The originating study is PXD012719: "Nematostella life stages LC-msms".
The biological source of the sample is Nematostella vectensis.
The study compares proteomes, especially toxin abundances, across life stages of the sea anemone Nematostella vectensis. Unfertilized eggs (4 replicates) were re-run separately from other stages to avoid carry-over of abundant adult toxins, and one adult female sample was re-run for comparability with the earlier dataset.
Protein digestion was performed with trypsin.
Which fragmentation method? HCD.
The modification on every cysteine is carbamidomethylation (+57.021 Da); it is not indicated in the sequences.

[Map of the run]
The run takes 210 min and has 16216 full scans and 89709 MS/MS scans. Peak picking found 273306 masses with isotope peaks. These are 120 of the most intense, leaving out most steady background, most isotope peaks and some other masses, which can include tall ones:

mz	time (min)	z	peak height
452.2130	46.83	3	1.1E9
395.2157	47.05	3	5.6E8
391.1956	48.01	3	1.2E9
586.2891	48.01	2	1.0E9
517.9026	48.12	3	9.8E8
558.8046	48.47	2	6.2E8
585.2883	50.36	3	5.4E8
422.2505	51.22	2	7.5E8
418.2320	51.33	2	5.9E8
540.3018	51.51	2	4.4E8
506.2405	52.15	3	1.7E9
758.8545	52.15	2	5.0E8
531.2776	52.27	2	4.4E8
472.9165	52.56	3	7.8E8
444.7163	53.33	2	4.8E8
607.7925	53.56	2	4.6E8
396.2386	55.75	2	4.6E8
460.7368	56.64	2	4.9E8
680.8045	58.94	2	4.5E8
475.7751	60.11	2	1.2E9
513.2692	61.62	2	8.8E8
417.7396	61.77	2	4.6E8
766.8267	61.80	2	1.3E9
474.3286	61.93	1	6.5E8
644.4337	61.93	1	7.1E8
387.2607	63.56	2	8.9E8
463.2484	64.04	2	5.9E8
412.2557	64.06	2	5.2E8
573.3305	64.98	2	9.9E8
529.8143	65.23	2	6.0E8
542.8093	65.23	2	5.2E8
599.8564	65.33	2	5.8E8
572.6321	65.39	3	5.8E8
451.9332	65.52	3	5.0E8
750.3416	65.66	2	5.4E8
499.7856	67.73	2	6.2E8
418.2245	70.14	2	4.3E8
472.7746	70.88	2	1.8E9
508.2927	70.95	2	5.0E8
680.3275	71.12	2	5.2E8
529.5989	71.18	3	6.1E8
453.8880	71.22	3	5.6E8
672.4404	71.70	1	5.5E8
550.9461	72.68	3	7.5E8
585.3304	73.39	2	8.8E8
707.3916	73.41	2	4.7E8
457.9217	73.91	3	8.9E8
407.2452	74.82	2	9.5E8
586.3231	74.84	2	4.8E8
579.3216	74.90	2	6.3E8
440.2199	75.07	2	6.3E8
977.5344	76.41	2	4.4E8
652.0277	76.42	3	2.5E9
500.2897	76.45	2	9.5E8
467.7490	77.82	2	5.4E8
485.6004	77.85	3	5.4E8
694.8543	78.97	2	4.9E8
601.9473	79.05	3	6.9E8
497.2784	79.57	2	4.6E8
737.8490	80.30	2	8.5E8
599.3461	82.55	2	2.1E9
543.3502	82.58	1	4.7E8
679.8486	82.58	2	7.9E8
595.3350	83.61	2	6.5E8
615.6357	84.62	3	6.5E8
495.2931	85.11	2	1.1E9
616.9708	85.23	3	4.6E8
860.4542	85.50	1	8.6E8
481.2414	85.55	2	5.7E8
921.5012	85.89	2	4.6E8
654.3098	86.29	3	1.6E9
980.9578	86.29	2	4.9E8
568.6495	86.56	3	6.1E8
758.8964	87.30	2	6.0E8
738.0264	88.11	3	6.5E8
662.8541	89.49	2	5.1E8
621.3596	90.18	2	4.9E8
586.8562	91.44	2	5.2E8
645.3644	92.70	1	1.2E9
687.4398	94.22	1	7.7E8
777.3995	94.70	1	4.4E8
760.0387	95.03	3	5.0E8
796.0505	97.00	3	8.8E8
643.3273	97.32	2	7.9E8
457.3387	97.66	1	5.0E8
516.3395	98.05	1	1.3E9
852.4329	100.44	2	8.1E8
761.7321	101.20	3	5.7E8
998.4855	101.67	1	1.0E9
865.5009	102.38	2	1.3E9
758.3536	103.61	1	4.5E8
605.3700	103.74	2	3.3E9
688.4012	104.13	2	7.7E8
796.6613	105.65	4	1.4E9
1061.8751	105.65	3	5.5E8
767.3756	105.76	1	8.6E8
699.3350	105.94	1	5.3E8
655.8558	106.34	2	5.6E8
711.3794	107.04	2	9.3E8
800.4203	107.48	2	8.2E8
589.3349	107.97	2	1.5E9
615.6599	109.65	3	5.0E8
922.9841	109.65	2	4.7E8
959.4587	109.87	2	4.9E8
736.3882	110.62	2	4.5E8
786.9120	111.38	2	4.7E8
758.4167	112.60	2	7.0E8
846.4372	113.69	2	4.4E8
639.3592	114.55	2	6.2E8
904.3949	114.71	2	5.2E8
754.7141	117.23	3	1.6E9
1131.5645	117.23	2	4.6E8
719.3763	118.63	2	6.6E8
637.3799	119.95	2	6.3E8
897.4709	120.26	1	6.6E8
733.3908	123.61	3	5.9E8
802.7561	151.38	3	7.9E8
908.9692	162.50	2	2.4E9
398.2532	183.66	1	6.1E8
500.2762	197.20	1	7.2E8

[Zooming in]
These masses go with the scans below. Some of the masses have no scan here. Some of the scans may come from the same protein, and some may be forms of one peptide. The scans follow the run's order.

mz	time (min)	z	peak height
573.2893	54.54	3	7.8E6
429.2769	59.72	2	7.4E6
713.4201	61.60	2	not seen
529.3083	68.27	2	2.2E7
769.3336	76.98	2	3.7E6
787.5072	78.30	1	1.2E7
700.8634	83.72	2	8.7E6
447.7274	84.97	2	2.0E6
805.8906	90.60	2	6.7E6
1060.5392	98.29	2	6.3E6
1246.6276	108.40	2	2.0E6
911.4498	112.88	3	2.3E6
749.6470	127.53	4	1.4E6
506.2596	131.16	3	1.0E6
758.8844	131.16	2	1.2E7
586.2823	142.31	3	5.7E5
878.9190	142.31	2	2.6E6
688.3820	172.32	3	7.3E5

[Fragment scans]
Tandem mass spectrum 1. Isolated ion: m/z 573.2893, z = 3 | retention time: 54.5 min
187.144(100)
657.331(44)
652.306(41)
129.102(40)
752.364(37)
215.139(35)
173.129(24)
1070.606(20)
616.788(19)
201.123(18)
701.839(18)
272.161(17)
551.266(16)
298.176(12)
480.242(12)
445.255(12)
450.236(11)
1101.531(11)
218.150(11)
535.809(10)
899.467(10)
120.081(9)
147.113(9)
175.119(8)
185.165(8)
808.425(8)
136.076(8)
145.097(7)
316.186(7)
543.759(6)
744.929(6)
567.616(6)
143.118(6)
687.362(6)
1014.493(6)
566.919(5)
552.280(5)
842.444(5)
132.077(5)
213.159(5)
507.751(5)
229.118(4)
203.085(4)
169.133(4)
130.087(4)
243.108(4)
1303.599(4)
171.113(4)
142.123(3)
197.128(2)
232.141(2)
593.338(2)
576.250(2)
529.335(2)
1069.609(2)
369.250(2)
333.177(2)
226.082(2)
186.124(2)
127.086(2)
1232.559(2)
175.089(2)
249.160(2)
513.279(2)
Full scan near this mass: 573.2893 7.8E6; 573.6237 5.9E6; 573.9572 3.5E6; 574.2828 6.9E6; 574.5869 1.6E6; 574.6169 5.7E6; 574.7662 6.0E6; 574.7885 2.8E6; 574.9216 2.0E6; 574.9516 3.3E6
Ranked matches:
1. TLTVAMSDGGKPDNVGR 99%
Peak annotations:
* 175.119 = y1+
* 232.141 = y2+
* 445.255 = y4+
* 657.331 = y6+
* 842.444 = y8+
* 899.467 = y9+
* 450.236 = y9++
* 1014.493 = y10+
* 507.751 = y10++
* 1101.531 = y11+
* 551.266 = y11++
* 1232.559 = y12+
* 616.788 = y12++
* 1303.599 = y13+
* 652.306 = y13++
* 701.839 = y14++
* 752.364 = y15++
* 215.139 = b2+
* 316.186 = b3+
* 197.128 = b2-H2O+
* 298.176 = b3-H2O+
* 187.144 = a2+
* 567.616 = precursor-NH3+++
* 143.118 = internal VA-CO
* 171.113 = internal VA
* 173.129 = internal TV-CO
* 175.089 = internal AM-CO
* 186.124 = internal GK
* 201.123 = internal TV
* 203.085 = internal AM
* 272.161 = internal TVA

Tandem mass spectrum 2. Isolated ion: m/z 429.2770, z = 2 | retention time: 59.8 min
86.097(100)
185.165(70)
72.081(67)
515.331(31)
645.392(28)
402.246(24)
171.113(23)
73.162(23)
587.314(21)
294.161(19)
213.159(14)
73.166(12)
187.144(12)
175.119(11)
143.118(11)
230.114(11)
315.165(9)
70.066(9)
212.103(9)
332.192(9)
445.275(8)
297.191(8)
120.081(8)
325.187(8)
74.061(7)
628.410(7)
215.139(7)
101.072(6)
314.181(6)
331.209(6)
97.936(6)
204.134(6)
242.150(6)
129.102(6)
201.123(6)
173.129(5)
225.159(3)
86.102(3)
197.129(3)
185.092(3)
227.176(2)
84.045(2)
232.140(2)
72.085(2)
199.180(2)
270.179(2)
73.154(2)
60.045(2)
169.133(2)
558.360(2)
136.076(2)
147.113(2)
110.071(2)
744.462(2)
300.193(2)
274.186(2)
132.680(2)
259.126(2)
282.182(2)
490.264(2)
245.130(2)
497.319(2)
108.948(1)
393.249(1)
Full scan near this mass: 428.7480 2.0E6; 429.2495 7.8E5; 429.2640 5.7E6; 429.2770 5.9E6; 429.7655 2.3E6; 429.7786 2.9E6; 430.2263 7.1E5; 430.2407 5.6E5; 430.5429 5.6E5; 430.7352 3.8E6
Ranked matches:
1. LVSIIQGK 99%
Peak annotations:
* 147.113 = y1+
* 204.134 = y2+
* 332.192 = y3+
* 445.275 = y4+
* 558.360 = y5+
* 645.392 = y6+
* 744.462 = y7+
* 213.159 = b2+
* 300.193 = b3+
* 129.102 = y1-H2O+
* 314.181 = y3-H2O+
* 315.165 = y3-NH3+
* 282.182 = b3-H2O+
* 185.165 = a2+
* 173.129 = internal SI-CO
* 199.180 = internal II-CO
* 201.123 = internal SI
* 227.176 = internal II
* 242.150 = internal IQ
* 60.045 = imm(S)
* 72.081 = imm(V)
* 84.045 = imm(Q-NH3)
* 86.097 = imm(L/I)
* 101.072 = imm(Q)

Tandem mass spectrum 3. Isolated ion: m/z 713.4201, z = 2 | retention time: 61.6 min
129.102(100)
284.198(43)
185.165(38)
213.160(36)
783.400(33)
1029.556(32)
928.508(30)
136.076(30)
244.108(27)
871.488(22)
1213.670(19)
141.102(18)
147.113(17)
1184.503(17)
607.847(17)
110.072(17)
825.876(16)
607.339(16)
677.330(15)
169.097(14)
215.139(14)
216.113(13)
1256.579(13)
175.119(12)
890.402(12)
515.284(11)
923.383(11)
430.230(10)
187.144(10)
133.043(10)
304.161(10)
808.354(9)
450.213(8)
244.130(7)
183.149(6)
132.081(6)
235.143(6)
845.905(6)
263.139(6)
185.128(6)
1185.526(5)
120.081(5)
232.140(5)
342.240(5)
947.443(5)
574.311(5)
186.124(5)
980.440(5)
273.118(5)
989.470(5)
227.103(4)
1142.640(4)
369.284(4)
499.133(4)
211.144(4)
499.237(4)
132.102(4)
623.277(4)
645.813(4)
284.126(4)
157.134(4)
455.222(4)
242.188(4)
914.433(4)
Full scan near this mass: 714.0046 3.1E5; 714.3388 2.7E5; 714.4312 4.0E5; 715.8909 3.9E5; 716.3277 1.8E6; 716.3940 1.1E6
Ranked matches:
1. IVALTGPEGLKAEK 90%
Peak annotations:
* 147.113 = y1+
* 871.488 = y8+
* 928.508 = y9+
* 1029.556 = y10+
* 515.284 = y10++
* 1142.640 = y11+
* 1213.670 = y12+
* 607.339 = y12++
* 213.160 = b2+
* 284.198 = b3+
* 129.102 = y1-H2O+
* 185.165 = a2+
* 284.126 = internal GPE

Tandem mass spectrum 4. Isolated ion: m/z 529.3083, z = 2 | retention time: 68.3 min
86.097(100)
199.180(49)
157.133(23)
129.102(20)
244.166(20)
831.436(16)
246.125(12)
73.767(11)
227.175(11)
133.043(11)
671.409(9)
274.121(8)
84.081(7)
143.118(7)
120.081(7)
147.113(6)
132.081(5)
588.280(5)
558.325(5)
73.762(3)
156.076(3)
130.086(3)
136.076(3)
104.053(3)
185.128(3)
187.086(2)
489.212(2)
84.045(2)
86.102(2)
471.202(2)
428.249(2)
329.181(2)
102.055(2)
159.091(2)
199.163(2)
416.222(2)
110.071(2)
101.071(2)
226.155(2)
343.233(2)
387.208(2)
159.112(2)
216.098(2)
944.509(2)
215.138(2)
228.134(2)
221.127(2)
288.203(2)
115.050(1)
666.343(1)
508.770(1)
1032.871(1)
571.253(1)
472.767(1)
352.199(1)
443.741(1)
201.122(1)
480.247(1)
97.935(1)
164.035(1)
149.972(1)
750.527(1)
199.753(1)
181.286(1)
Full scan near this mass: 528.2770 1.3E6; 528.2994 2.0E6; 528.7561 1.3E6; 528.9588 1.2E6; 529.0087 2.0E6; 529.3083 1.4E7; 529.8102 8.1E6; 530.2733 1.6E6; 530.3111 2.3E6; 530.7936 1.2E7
Ranked matches:
1. IICLSQVPK 99%
Peak annotations:
* 147.113 = y1+
* 244.166 = y2+
* 343.233 = y3+
* 558.325 = y5+
* 671.409 = y6+
* 831.436 = y7+
* 416.222 = y7++
* 944.509 = y8+
* 472.767 = y8++
* 227.175 = b2+
* 387.208 = b3+
* 129.102 = y1-H2O+
* 130.086 = y1-NH3+
* 226.155 = y2-H2O+
* 199.180 = a2+
* 201.122 = internal LS
* 216.098 = internal SQ
* 228.134 = internal QV
* 246.125 = internal IC-CO
* 274.121 = internal IC
* 329.181 = internal LSQ
* 428.249 = internal LSQV
* 489.212 = internal CLSQ
* 84.045 = imm(Q-NH3)
* 84.081 = imm(K-NH3)
* 86.097 = imm(L/I)
* 101.071 = imm(Q)
* 133.043 = imm(C(cam))

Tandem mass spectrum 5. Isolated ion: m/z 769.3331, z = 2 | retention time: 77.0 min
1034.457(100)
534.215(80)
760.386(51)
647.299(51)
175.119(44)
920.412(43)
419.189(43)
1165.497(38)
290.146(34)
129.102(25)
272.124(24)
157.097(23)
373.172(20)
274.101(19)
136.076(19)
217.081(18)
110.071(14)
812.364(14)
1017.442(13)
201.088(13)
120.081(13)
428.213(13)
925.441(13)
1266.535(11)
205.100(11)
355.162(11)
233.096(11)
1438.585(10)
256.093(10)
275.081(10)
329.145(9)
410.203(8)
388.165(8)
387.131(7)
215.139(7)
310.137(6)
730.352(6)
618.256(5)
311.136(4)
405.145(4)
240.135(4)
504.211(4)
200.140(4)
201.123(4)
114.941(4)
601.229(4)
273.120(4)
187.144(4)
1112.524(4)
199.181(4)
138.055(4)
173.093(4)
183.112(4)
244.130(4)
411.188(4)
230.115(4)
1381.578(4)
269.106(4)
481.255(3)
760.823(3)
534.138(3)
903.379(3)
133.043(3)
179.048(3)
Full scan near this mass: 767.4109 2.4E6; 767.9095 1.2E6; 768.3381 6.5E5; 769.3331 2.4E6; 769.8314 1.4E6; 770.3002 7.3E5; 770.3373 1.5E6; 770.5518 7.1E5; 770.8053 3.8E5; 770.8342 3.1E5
Ranked matches:
1. VGDTMNCLIDEDR 99%
Peak annotations:
* 175.119 = y1+
* 290.146 = y2+
* 419.189 = y3+
* 534.215 = y4+
* 647.299 = y5+
* 760.386 = y6+
* 920.412 = y7+
* 1034.457 = y8+
* 1165.497 = y9+
* 1266.535 = y10+
* 1381.578 = y11+
* 1438.585 = y12+
* 157.097 = b2+
* 272.124 = b3+
* 373.172 = b4+
* 504.211 = b5+
* 618.256 = b6+
* 273.120 = y2-NH3+
* 903.379 = y7-NH3+
* 355.162 = b4-H2O+
* 601.229 = b6-NH3+
* 129.102 = a2+
* 244.130 = a3+
* 760.823 = precursor-NH3++
* 205.100 = internal TM-CO
* 217.081 = internal DT
* 233.096 = internal TM
* 256.093 = internal GDT-H2O
* 274.101 = internal GDT
* 275.081 = internal NC
* 388.165 = internal NCL
* 405.145 = internal GDTM
* 133.043 = imm(C(cam))

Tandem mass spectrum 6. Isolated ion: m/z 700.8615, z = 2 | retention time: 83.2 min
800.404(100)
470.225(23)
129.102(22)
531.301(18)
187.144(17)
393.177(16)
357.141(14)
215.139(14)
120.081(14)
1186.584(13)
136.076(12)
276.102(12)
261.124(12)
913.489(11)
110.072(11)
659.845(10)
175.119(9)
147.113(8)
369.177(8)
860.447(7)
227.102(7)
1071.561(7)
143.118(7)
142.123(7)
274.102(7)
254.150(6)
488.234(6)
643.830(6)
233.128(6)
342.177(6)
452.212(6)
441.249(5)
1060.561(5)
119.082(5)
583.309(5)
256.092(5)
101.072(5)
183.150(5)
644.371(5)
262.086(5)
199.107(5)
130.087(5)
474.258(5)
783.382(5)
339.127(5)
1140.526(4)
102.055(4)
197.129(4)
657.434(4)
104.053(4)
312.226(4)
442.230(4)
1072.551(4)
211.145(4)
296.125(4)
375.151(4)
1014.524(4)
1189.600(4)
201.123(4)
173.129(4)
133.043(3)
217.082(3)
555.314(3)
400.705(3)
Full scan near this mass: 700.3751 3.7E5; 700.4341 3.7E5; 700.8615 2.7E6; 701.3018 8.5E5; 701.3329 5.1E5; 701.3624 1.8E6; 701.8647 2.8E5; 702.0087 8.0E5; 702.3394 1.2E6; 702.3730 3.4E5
Ranked matches:
1. ITDGTIPGDVAWR 99%
Peak annotations:
* 175.119 = y1+
* 531.301 = y4+
* 800.404 = y7+
* 400.705 = y7++
* 913.489 = y8+
* 1071.561 = y10+
* 1186.584 = y11+
* 215.139 = b2+
* 488.234 = b5+
* 783.382 = y7-NH3+
* 197.129 = b2-H2O+
* 369.177 = b4-H2O+
* 470.225 = b5-H2O+
* 583.309 = b6-H2O+
* 187.144 = a2+
* 183.150 = internal IP-CO
* 211.145 = internal IP
* 217.082 = internal TD
* 256.092 = internal TDG-H2O
* 274.102 = internal TDG
* 375.151 = internal TDGT

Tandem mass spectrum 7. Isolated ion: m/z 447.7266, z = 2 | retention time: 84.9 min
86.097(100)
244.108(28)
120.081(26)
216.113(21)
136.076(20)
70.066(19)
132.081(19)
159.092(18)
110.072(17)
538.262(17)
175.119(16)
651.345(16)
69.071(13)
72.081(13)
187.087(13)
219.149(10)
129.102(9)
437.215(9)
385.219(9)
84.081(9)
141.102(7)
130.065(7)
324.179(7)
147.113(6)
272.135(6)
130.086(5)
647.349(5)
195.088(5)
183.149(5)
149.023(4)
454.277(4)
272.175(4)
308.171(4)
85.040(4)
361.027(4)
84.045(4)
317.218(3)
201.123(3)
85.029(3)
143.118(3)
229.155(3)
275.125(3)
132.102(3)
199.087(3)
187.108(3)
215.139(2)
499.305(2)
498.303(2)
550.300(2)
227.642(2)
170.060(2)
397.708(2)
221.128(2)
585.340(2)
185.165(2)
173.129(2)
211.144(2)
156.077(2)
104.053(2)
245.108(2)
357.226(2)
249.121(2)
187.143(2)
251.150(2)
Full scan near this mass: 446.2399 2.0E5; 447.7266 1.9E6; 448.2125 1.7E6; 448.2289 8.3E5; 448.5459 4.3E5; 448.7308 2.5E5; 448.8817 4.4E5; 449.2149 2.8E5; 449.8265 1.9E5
Ranked matches:
1. GWITFDR 90%
Peak annotations:
* 175.119 = y1+
* 437.215 = y3+
* 538.262 = y4+
* 651.345 = y5+
* 244.108 = b2+
* 272.135 = y2-H2O+
* 216.113 = a2+
* 187.143 = internal IT-CO
* 215.139 = internal IT
* 86.097 = imm(L/I)
* 120.081 = imm(F)
* 159.092 = imm(W)

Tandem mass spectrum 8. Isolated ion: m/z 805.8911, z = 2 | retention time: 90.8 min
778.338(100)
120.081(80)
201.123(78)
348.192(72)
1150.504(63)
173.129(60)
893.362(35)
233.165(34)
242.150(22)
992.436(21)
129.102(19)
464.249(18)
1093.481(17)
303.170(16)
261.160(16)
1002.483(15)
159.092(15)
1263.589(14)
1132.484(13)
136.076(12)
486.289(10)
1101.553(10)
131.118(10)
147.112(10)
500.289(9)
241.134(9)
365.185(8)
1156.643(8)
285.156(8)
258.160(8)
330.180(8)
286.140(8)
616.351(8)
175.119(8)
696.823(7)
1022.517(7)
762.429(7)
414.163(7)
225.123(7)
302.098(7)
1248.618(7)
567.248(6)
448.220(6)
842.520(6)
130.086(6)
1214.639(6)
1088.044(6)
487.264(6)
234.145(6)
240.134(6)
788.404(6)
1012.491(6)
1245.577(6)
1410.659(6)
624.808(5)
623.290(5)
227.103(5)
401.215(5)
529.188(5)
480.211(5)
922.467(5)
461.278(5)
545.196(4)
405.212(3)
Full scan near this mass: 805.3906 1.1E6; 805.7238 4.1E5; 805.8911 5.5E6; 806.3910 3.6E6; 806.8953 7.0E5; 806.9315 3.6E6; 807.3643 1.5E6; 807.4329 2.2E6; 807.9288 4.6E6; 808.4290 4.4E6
Ranked matches:
1. SIFLGTVDPNSDMSK 99%
Peak annotations:
* 147.112 = y1+
* 234.145 = y2+
* 365.185 = y3+
* 480.211 = y4+
* 567.248 = y5+
* 778.338 = y7+
* 893.362 = y8+
* 992.436 = y9+
* 1093.481 = y10+
* 1150.504 = y11+
* 1263.589 = y12+
* 1410.659 = y13+
* 201.123 = b2+
* 348.192 = b3+
* 461.278 = b4+
* 129.102 = y1-H2O+
* 130.086 = y1-NH3+
* 1132.484 = y11-H2O+
* 1245.577 = y12-H2O+
* 623.290 = y12-H2O++
* 696.823 = y13-H2O++
* 330.180 = b3-H2O+
* 500.289 = b5-H2O+
* 173.129 = a2+
* 233.165 = internal IF-CO
* 261.160 = internal IF
* 414.163 = internal DPNS
* 120.081 = imm(F)

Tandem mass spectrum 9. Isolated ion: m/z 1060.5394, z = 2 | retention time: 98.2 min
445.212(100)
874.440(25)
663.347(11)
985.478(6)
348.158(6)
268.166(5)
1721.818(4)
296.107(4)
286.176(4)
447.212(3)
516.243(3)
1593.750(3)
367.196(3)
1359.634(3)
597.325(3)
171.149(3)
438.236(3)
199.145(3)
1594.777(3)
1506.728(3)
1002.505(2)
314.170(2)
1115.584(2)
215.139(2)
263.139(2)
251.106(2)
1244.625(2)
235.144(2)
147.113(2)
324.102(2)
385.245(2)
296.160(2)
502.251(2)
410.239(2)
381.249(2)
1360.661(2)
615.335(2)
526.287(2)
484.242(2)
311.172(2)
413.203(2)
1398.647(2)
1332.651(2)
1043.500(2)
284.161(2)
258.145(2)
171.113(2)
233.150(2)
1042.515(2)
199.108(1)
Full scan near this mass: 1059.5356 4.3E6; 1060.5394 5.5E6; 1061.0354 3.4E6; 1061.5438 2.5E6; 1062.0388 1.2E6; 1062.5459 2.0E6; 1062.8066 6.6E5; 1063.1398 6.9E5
Ranked matches:
1. VVSIGASFDELQPNPQAGYK 99%
Peak annotations:
* 147.113 = y1+
* 367.196 = y3+
* 438.236 = y4+
* 663.347 = y6+
* 874.440 = y8+
* 1002.505 = y9+
* 1115.584 = y10+
* 1244.625 = y11+
* 1359.634 = y12+
* 1506.728 = y13+
* 1593.750 = y14+
* 1721.818 = y16+
* 199.145 = b2+
* 286.176 = b3+
* 985.478 = y9-NH3+
* 268.166 = b3-H2O+
* 381.249 = b4-H2O+
* 171.149 = a2+
* 258.145 = internal SIG

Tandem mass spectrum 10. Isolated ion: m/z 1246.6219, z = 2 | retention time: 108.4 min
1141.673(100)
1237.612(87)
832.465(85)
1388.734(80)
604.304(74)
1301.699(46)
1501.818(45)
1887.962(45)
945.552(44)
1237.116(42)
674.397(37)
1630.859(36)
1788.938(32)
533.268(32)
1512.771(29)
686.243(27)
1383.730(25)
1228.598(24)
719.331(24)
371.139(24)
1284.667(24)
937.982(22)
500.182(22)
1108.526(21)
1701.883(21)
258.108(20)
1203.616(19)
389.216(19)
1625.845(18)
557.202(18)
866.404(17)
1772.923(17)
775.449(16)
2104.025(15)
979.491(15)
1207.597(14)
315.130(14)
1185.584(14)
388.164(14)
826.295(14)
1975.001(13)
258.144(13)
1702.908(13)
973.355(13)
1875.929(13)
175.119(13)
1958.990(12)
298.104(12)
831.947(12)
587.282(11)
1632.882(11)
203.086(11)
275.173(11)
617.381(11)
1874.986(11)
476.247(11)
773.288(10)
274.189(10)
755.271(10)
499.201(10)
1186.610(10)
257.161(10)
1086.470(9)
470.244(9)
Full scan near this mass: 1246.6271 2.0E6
Ranked matches:
1. AMITAEPDRTVVVELFDAGSNQK picked at isotope +1 90%
Peak annotations:
* 275.173 = y2+
* 389.216 = y3+
* 476.247 = y4+
* 533.268 = y5+
* 604.304 = y6+
* 719.331 = y7+
* 866.404 = y8+
* 979.491 = y9+
* 1108.526 = y10+
* 1207.597 = y11+
* 831.947 = y15++
* 1874.986 = y17+
* 937.982 = y17++
* 203.086 = b2+
* 1185.584 = b11+
* 1284.667 = b12+
* 1383.730 = b13+
* 1512.771 = b14+
* 1625.845 = b15+
* 1772.923 = b16+
* 1887.962 = b17+
* 1958.990 = b18+
* 257.161 = y2-H2O+
* 258.144 = y2-NH3+
* 587.282 = y6-NH3+
* 470.244 = b5-H2O+
* 1237.116 = precursor-H2O++
* 1237.612 = precursor-NH3++

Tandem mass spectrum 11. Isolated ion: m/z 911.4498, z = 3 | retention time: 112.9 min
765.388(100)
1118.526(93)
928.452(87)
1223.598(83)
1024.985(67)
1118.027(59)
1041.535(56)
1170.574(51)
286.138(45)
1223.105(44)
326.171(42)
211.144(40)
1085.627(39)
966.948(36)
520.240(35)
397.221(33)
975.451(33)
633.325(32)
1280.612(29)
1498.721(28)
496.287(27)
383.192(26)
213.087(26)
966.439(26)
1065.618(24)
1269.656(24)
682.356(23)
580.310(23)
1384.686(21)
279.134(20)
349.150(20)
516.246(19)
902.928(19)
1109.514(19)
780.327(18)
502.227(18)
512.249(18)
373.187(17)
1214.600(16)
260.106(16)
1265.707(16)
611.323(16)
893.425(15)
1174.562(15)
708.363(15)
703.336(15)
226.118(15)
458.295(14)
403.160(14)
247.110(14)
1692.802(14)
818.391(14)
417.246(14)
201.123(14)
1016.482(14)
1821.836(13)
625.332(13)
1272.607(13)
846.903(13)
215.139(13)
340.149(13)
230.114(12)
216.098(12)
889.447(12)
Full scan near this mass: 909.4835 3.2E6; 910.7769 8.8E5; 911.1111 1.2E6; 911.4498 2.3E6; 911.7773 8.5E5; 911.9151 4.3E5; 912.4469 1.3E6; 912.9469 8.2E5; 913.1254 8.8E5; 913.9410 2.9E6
Ranked matches:
1. AVDPLWVEGAGHNDVELYGQYLER picked at isotope +2 99%
Peak annotations:
* 417.246 = y3+
* 580.310 = y4+
* 708.363 = y5+
* 765.388 = y6+
* 928.452 = y7+
* 1041.535 = y8+
* 1170.574 = y9+
* 1269.656 = y10+
* 1384.686 = y11+
* 1498.721 = y12+
* 818.391 = y13++
* 1692.802 = y14+
* 846.903 = y14++
* 975.451 = y17++
* 1024.985 = y18++
* 1118.027 = y19++
* 1174.562 = y20++
* 1223.105 = y21++
* 1280.612 = y22++
* 286.138 = b3+
* 383.192 = b4+
* 682.356 = b6+
* 966.439 = y17-H2O++
* 966.948 = y17-NH3++
* 1016.482 = y18-NH3++
* 1109.514 = y19-NH3++
* 1214.600 = b12-H2O+
* 893.425 = b17-NH3++
* 211.144 = internal PL
* 213.087 = internal DP
* 326.171 = internal DPL
* 349.150 = internal YGQ
* 397.221 = internal PLW
* 512.249 = internal DPLW
* 625.332 = internal PLWVE
* 1118.526 = y19++ iso1
* 1223.598 = y21++ iso1

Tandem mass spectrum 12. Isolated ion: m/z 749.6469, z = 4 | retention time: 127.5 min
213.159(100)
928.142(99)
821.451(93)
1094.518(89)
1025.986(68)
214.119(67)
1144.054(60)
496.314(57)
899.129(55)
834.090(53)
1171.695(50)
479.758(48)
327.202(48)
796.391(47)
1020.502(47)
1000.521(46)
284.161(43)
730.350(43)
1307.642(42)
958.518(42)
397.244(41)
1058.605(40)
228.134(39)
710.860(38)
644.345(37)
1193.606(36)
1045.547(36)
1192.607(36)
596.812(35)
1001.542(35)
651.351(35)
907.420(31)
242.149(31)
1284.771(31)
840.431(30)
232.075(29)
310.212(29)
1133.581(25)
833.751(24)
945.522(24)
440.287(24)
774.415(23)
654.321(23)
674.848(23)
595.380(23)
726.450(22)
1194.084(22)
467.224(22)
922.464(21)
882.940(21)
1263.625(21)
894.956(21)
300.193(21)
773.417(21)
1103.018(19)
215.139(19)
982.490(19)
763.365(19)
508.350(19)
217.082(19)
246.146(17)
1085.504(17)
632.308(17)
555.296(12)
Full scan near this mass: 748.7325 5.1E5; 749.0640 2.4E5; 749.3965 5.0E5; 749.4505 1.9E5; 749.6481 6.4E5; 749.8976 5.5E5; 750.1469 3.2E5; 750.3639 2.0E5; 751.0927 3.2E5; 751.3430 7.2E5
Ranked matches:
1. IVSPVLVVHGTEDEVIDFSHGLAIYER picked at isotope +1 99%
Peak annotations:
* 467.224 = y3+
* 651.351 = y5+
* 821.451 = y7+
* 958.518 = y8+
* 479.758 = y8++
* 1045.547 = y9+
* 1192.607 = y10+
* 596.812 = y10++
* 1307.642 = y11+
* 654.321 = y11++
* 710.860 = y12++
* 1025.986 = y18++
* 1094.518 = y19++
* 1144.054 = y20++
* 1193.606 = y21++
* 833.751 = y22+++
* 899.129 = y24+++
* 928.142 = y25+++
* 213.159 = b2+
* 300.193 = b3+
* 397.244 = b4+
* 496.314 = b5+
* 1085.504 = y19-H2O++
* 242.149 = internal GLA
* 284.161 = internal VSP
* 310.212 = internal PVL
* 508.350 = internal PVLVV
* 834.090 = y22+++ iso1

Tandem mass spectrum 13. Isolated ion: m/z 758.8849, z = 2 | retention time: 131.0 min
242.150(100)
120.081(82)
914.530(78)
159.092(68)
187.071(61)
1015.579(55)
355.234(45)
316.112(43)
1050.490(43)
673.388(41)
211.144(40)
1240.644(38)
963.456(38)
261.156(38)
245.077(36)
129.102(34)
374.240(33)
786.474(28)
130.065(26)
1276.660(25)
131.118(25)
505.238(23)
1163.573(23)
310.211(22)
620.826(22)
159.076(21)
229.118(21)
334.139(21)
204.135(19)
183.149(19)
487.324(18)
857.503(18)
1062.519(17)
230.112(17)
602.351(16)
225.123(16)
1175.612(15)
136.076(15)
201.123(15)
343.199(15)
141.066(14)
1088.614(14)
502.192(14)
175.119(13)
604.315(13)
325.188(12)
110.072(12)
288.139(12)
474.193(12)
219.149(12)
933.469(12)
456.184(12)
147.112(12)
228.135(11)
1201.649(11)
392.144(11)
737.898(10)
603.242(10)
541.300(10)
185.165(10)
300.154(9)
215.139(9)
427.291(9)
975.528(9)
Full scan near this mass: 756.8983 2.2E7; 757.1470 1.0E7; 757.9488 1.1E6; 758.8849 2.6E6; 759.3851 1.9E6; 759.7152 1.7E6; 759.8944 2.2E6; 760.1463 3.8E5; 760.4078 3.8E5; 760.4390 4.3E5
Ranked matches:
1. ADEWTGAIADILGGK 99%
Peak annotations:
* 147.112 = y1+
* 204.135 = y2+
* 261.156 = y3+
* 374.240 = y4+
* 487.324 = y5+
* 602.351 = y6+
* 673.388 = y7+
* 786.474 = y8+
* 857.503 = y9+
* 914.530 = y10+
* 1015.579 = y11+
* 1201.649 = y12+
* 187.071 = b2+
* 316.112 = b3+
* 502.192 = b4+
* 603.242 = b5+
* 129.102 = y1-H2O+
* 159.076 = a2+
* 228.135 = internal LGG
* 230.112 = internal TGA
* 242.150 = internal GAI
* 300.154 = internal IAD
* 343.199 = internal TGAI
* 159.092 = imm(W)

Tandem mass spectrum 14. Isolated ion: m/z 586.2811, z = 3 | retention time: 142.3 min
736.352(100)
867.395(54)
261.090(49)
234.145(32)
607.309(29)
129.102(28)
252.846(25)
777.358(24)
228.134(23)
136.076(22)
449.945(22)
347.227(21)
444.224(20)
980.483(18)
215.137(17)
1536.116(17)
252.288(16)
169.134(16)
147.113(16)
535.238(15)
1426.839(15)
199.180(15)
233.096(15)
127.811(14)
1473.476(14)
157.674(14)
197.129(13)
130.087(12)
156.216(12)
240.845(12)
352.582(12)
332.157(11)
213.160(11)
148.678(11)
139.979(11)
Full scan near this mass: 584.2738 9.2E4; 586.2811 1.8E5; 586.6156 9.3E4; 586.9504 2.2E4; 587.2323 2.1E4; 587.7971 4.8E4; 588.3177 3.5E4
Ranked matches:
1. LNCFLELMEMELSK 99%
Peak annotations:
* 147.113 = y1+
* 234.145 = y2+
* 347.227 = y3+
* 607.309 = y5+
* 736.352 = y6+
* 867.395 = y7+
* 980.483 = y8+
* 228.134 = b2+
* 535.238 = b4+
* 777.358 = b6+
* 129.102 = y1-H2O+
* 130.087 = y1-NH3+
* 233.096 = internal ME-CO
* 261.090 = internal ME

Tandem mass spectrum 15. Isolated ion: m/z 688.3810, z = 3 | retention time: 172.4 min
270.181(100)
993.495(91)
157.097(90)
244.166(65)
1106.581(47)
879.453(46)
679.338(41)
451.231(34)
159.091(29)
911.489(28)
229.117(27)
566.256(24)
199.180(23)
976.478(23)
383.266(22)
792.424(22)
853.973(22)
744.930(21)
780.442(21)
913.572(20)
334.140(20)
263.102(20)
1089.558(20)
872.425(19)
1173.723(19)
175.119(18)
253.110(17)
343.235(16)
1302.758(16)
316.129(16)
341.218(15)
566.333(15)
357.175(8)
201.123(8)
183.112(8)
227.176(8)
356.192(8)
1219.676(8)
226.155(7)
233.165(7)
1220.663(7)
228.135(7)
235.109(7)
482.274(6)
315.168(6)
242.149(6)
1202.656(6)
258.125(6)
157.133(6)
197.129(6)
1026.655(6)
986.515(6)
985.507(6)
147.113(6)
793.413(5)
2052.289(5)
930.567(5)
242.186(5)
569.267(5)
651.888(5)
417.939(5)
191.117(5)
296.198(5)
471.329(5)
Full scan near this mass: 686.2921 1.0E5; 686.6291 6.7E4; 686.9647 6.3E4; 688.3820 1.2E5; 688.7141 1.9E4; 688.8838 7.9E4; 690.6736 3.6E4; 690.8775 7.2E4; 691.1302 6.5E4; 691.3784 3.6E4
Ranked matches:
1. GAIDFAWEFLTEVLKVPK 99%
Peak annotations:
* 147.113 = y1+
* 244.166 = y2+
* 343.235 = y3+
* 471.329 = y4+
* 913.572 = y8+
* 1026.655 = y9+
* 1173.723 = y10+
* 1302.758 = y11+
* 651.888 = y11++
* 744.930 = y12++
* 780.442 = y13++
* 853.973 = y14++
* 911.489 = y15++
* 242.149 = b3+
* 357.175 = b4+
* 226.155 = y2-H2O+
* 334.140 = internal DFA
* 159.091 = imm(W)

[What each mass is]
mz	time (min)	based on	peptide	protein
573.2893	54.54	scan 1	TLTVAMSDGGKPDNVGR	Alanine--tRNA ligase (A7SHU9)
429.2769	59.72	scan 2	LVSIIQGK	Alanine--tRNA ligase (A7SHU9)
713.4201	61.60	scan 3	IVALTGPEGLKAEK	Alanine--tRNA ligase (A7SHU9)
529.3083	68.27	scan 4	IICLSQVPK	Alanine--tRNA ligase (A7SHU9)
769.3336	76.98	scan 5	VGDTMNCLIDEDR	Alanine--tRNA ligase (A7SHU9)
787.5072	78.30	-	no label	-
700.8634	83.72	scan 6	ITDGTIPGDVAWR	Alanine--tRNA ligase (A7SHU9)
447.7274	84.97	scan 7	GWITFDR	Ars2/serrate-like protein (A7RQB5)
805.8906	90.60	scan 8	SIFLGTVDPNSDMSK	Alanine--tRNA ligase (A7SHU9)
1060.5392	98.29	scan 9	VVSIGASFDELQPNPQAGYK	Alanine--tRNA ligase (A7SHU9)
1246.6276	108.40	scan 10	AMITAEPDRTVVVELFDAGSNQK picked at isotope +1	Alanine--tRNA ligase (A7SHU9)
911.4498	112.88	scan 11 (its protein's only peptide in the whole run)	AVDPLWVEGAGHNDVELYGQYLER picked at isotope +2	palmitoyl-protein hydrolase (A7RS48) (rests on one peptide)
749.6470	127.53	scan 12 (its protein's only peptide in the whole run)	IVSPVLVVHGTEDEVIDFSHGLAIYER picked at isotope +1	palmitoyl-protein hydrolase (A7RS48) (rests on one peptide)
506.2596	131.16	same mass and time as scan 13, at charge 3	ADEWTGAIADILGGK	Alanine--tRNA ligase (A7SHU9)
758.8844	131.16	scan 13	ADEWTGAIADILGGK	Alanine--tRNA ligase (A7SHU9)
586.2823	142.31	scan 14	LNCFLELMEMELSK	Ars2/serrate-like protein (A7RQB5)
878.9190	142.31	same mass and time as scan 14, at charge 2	LNCFLELMEMELSK	Ars2/serrate-like protein (A7RQB5)
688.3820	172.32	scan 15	GAIDFAWEFLTEVLKVPK	Alanine--tRNA ligase (A7SHU9)

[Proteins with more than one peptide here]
- Scans 1, 2, 3, 4, 5, 6, 8, 9, 10, 13 and 15: 11 peptides of Alanine--tRNA ligase (NEMVEDRAFT_v1g189992, A7SHU9). These scans cover residues 52-66, 114-131, 246-253, 303-319, 399-411, 581-593, 692-711, 746-759, 843-865, 895-903 and 912-926 of its 961 residues.
- Scans 7 and 14: 2 peptides of Ars2/serrate-like protein (NEMVEDRAFT_v1g239938, A7RQB5). These scans cover residues 226-239 and 744-750 of its 1177 residues.
- Scans 11 and 12: 2 peptides of palmitoyl-protein hydrolase (NEMVEDRAFT_v1g181382, A7RS48). These scans cover residues 222-248 and 252-275 of its 287 residues.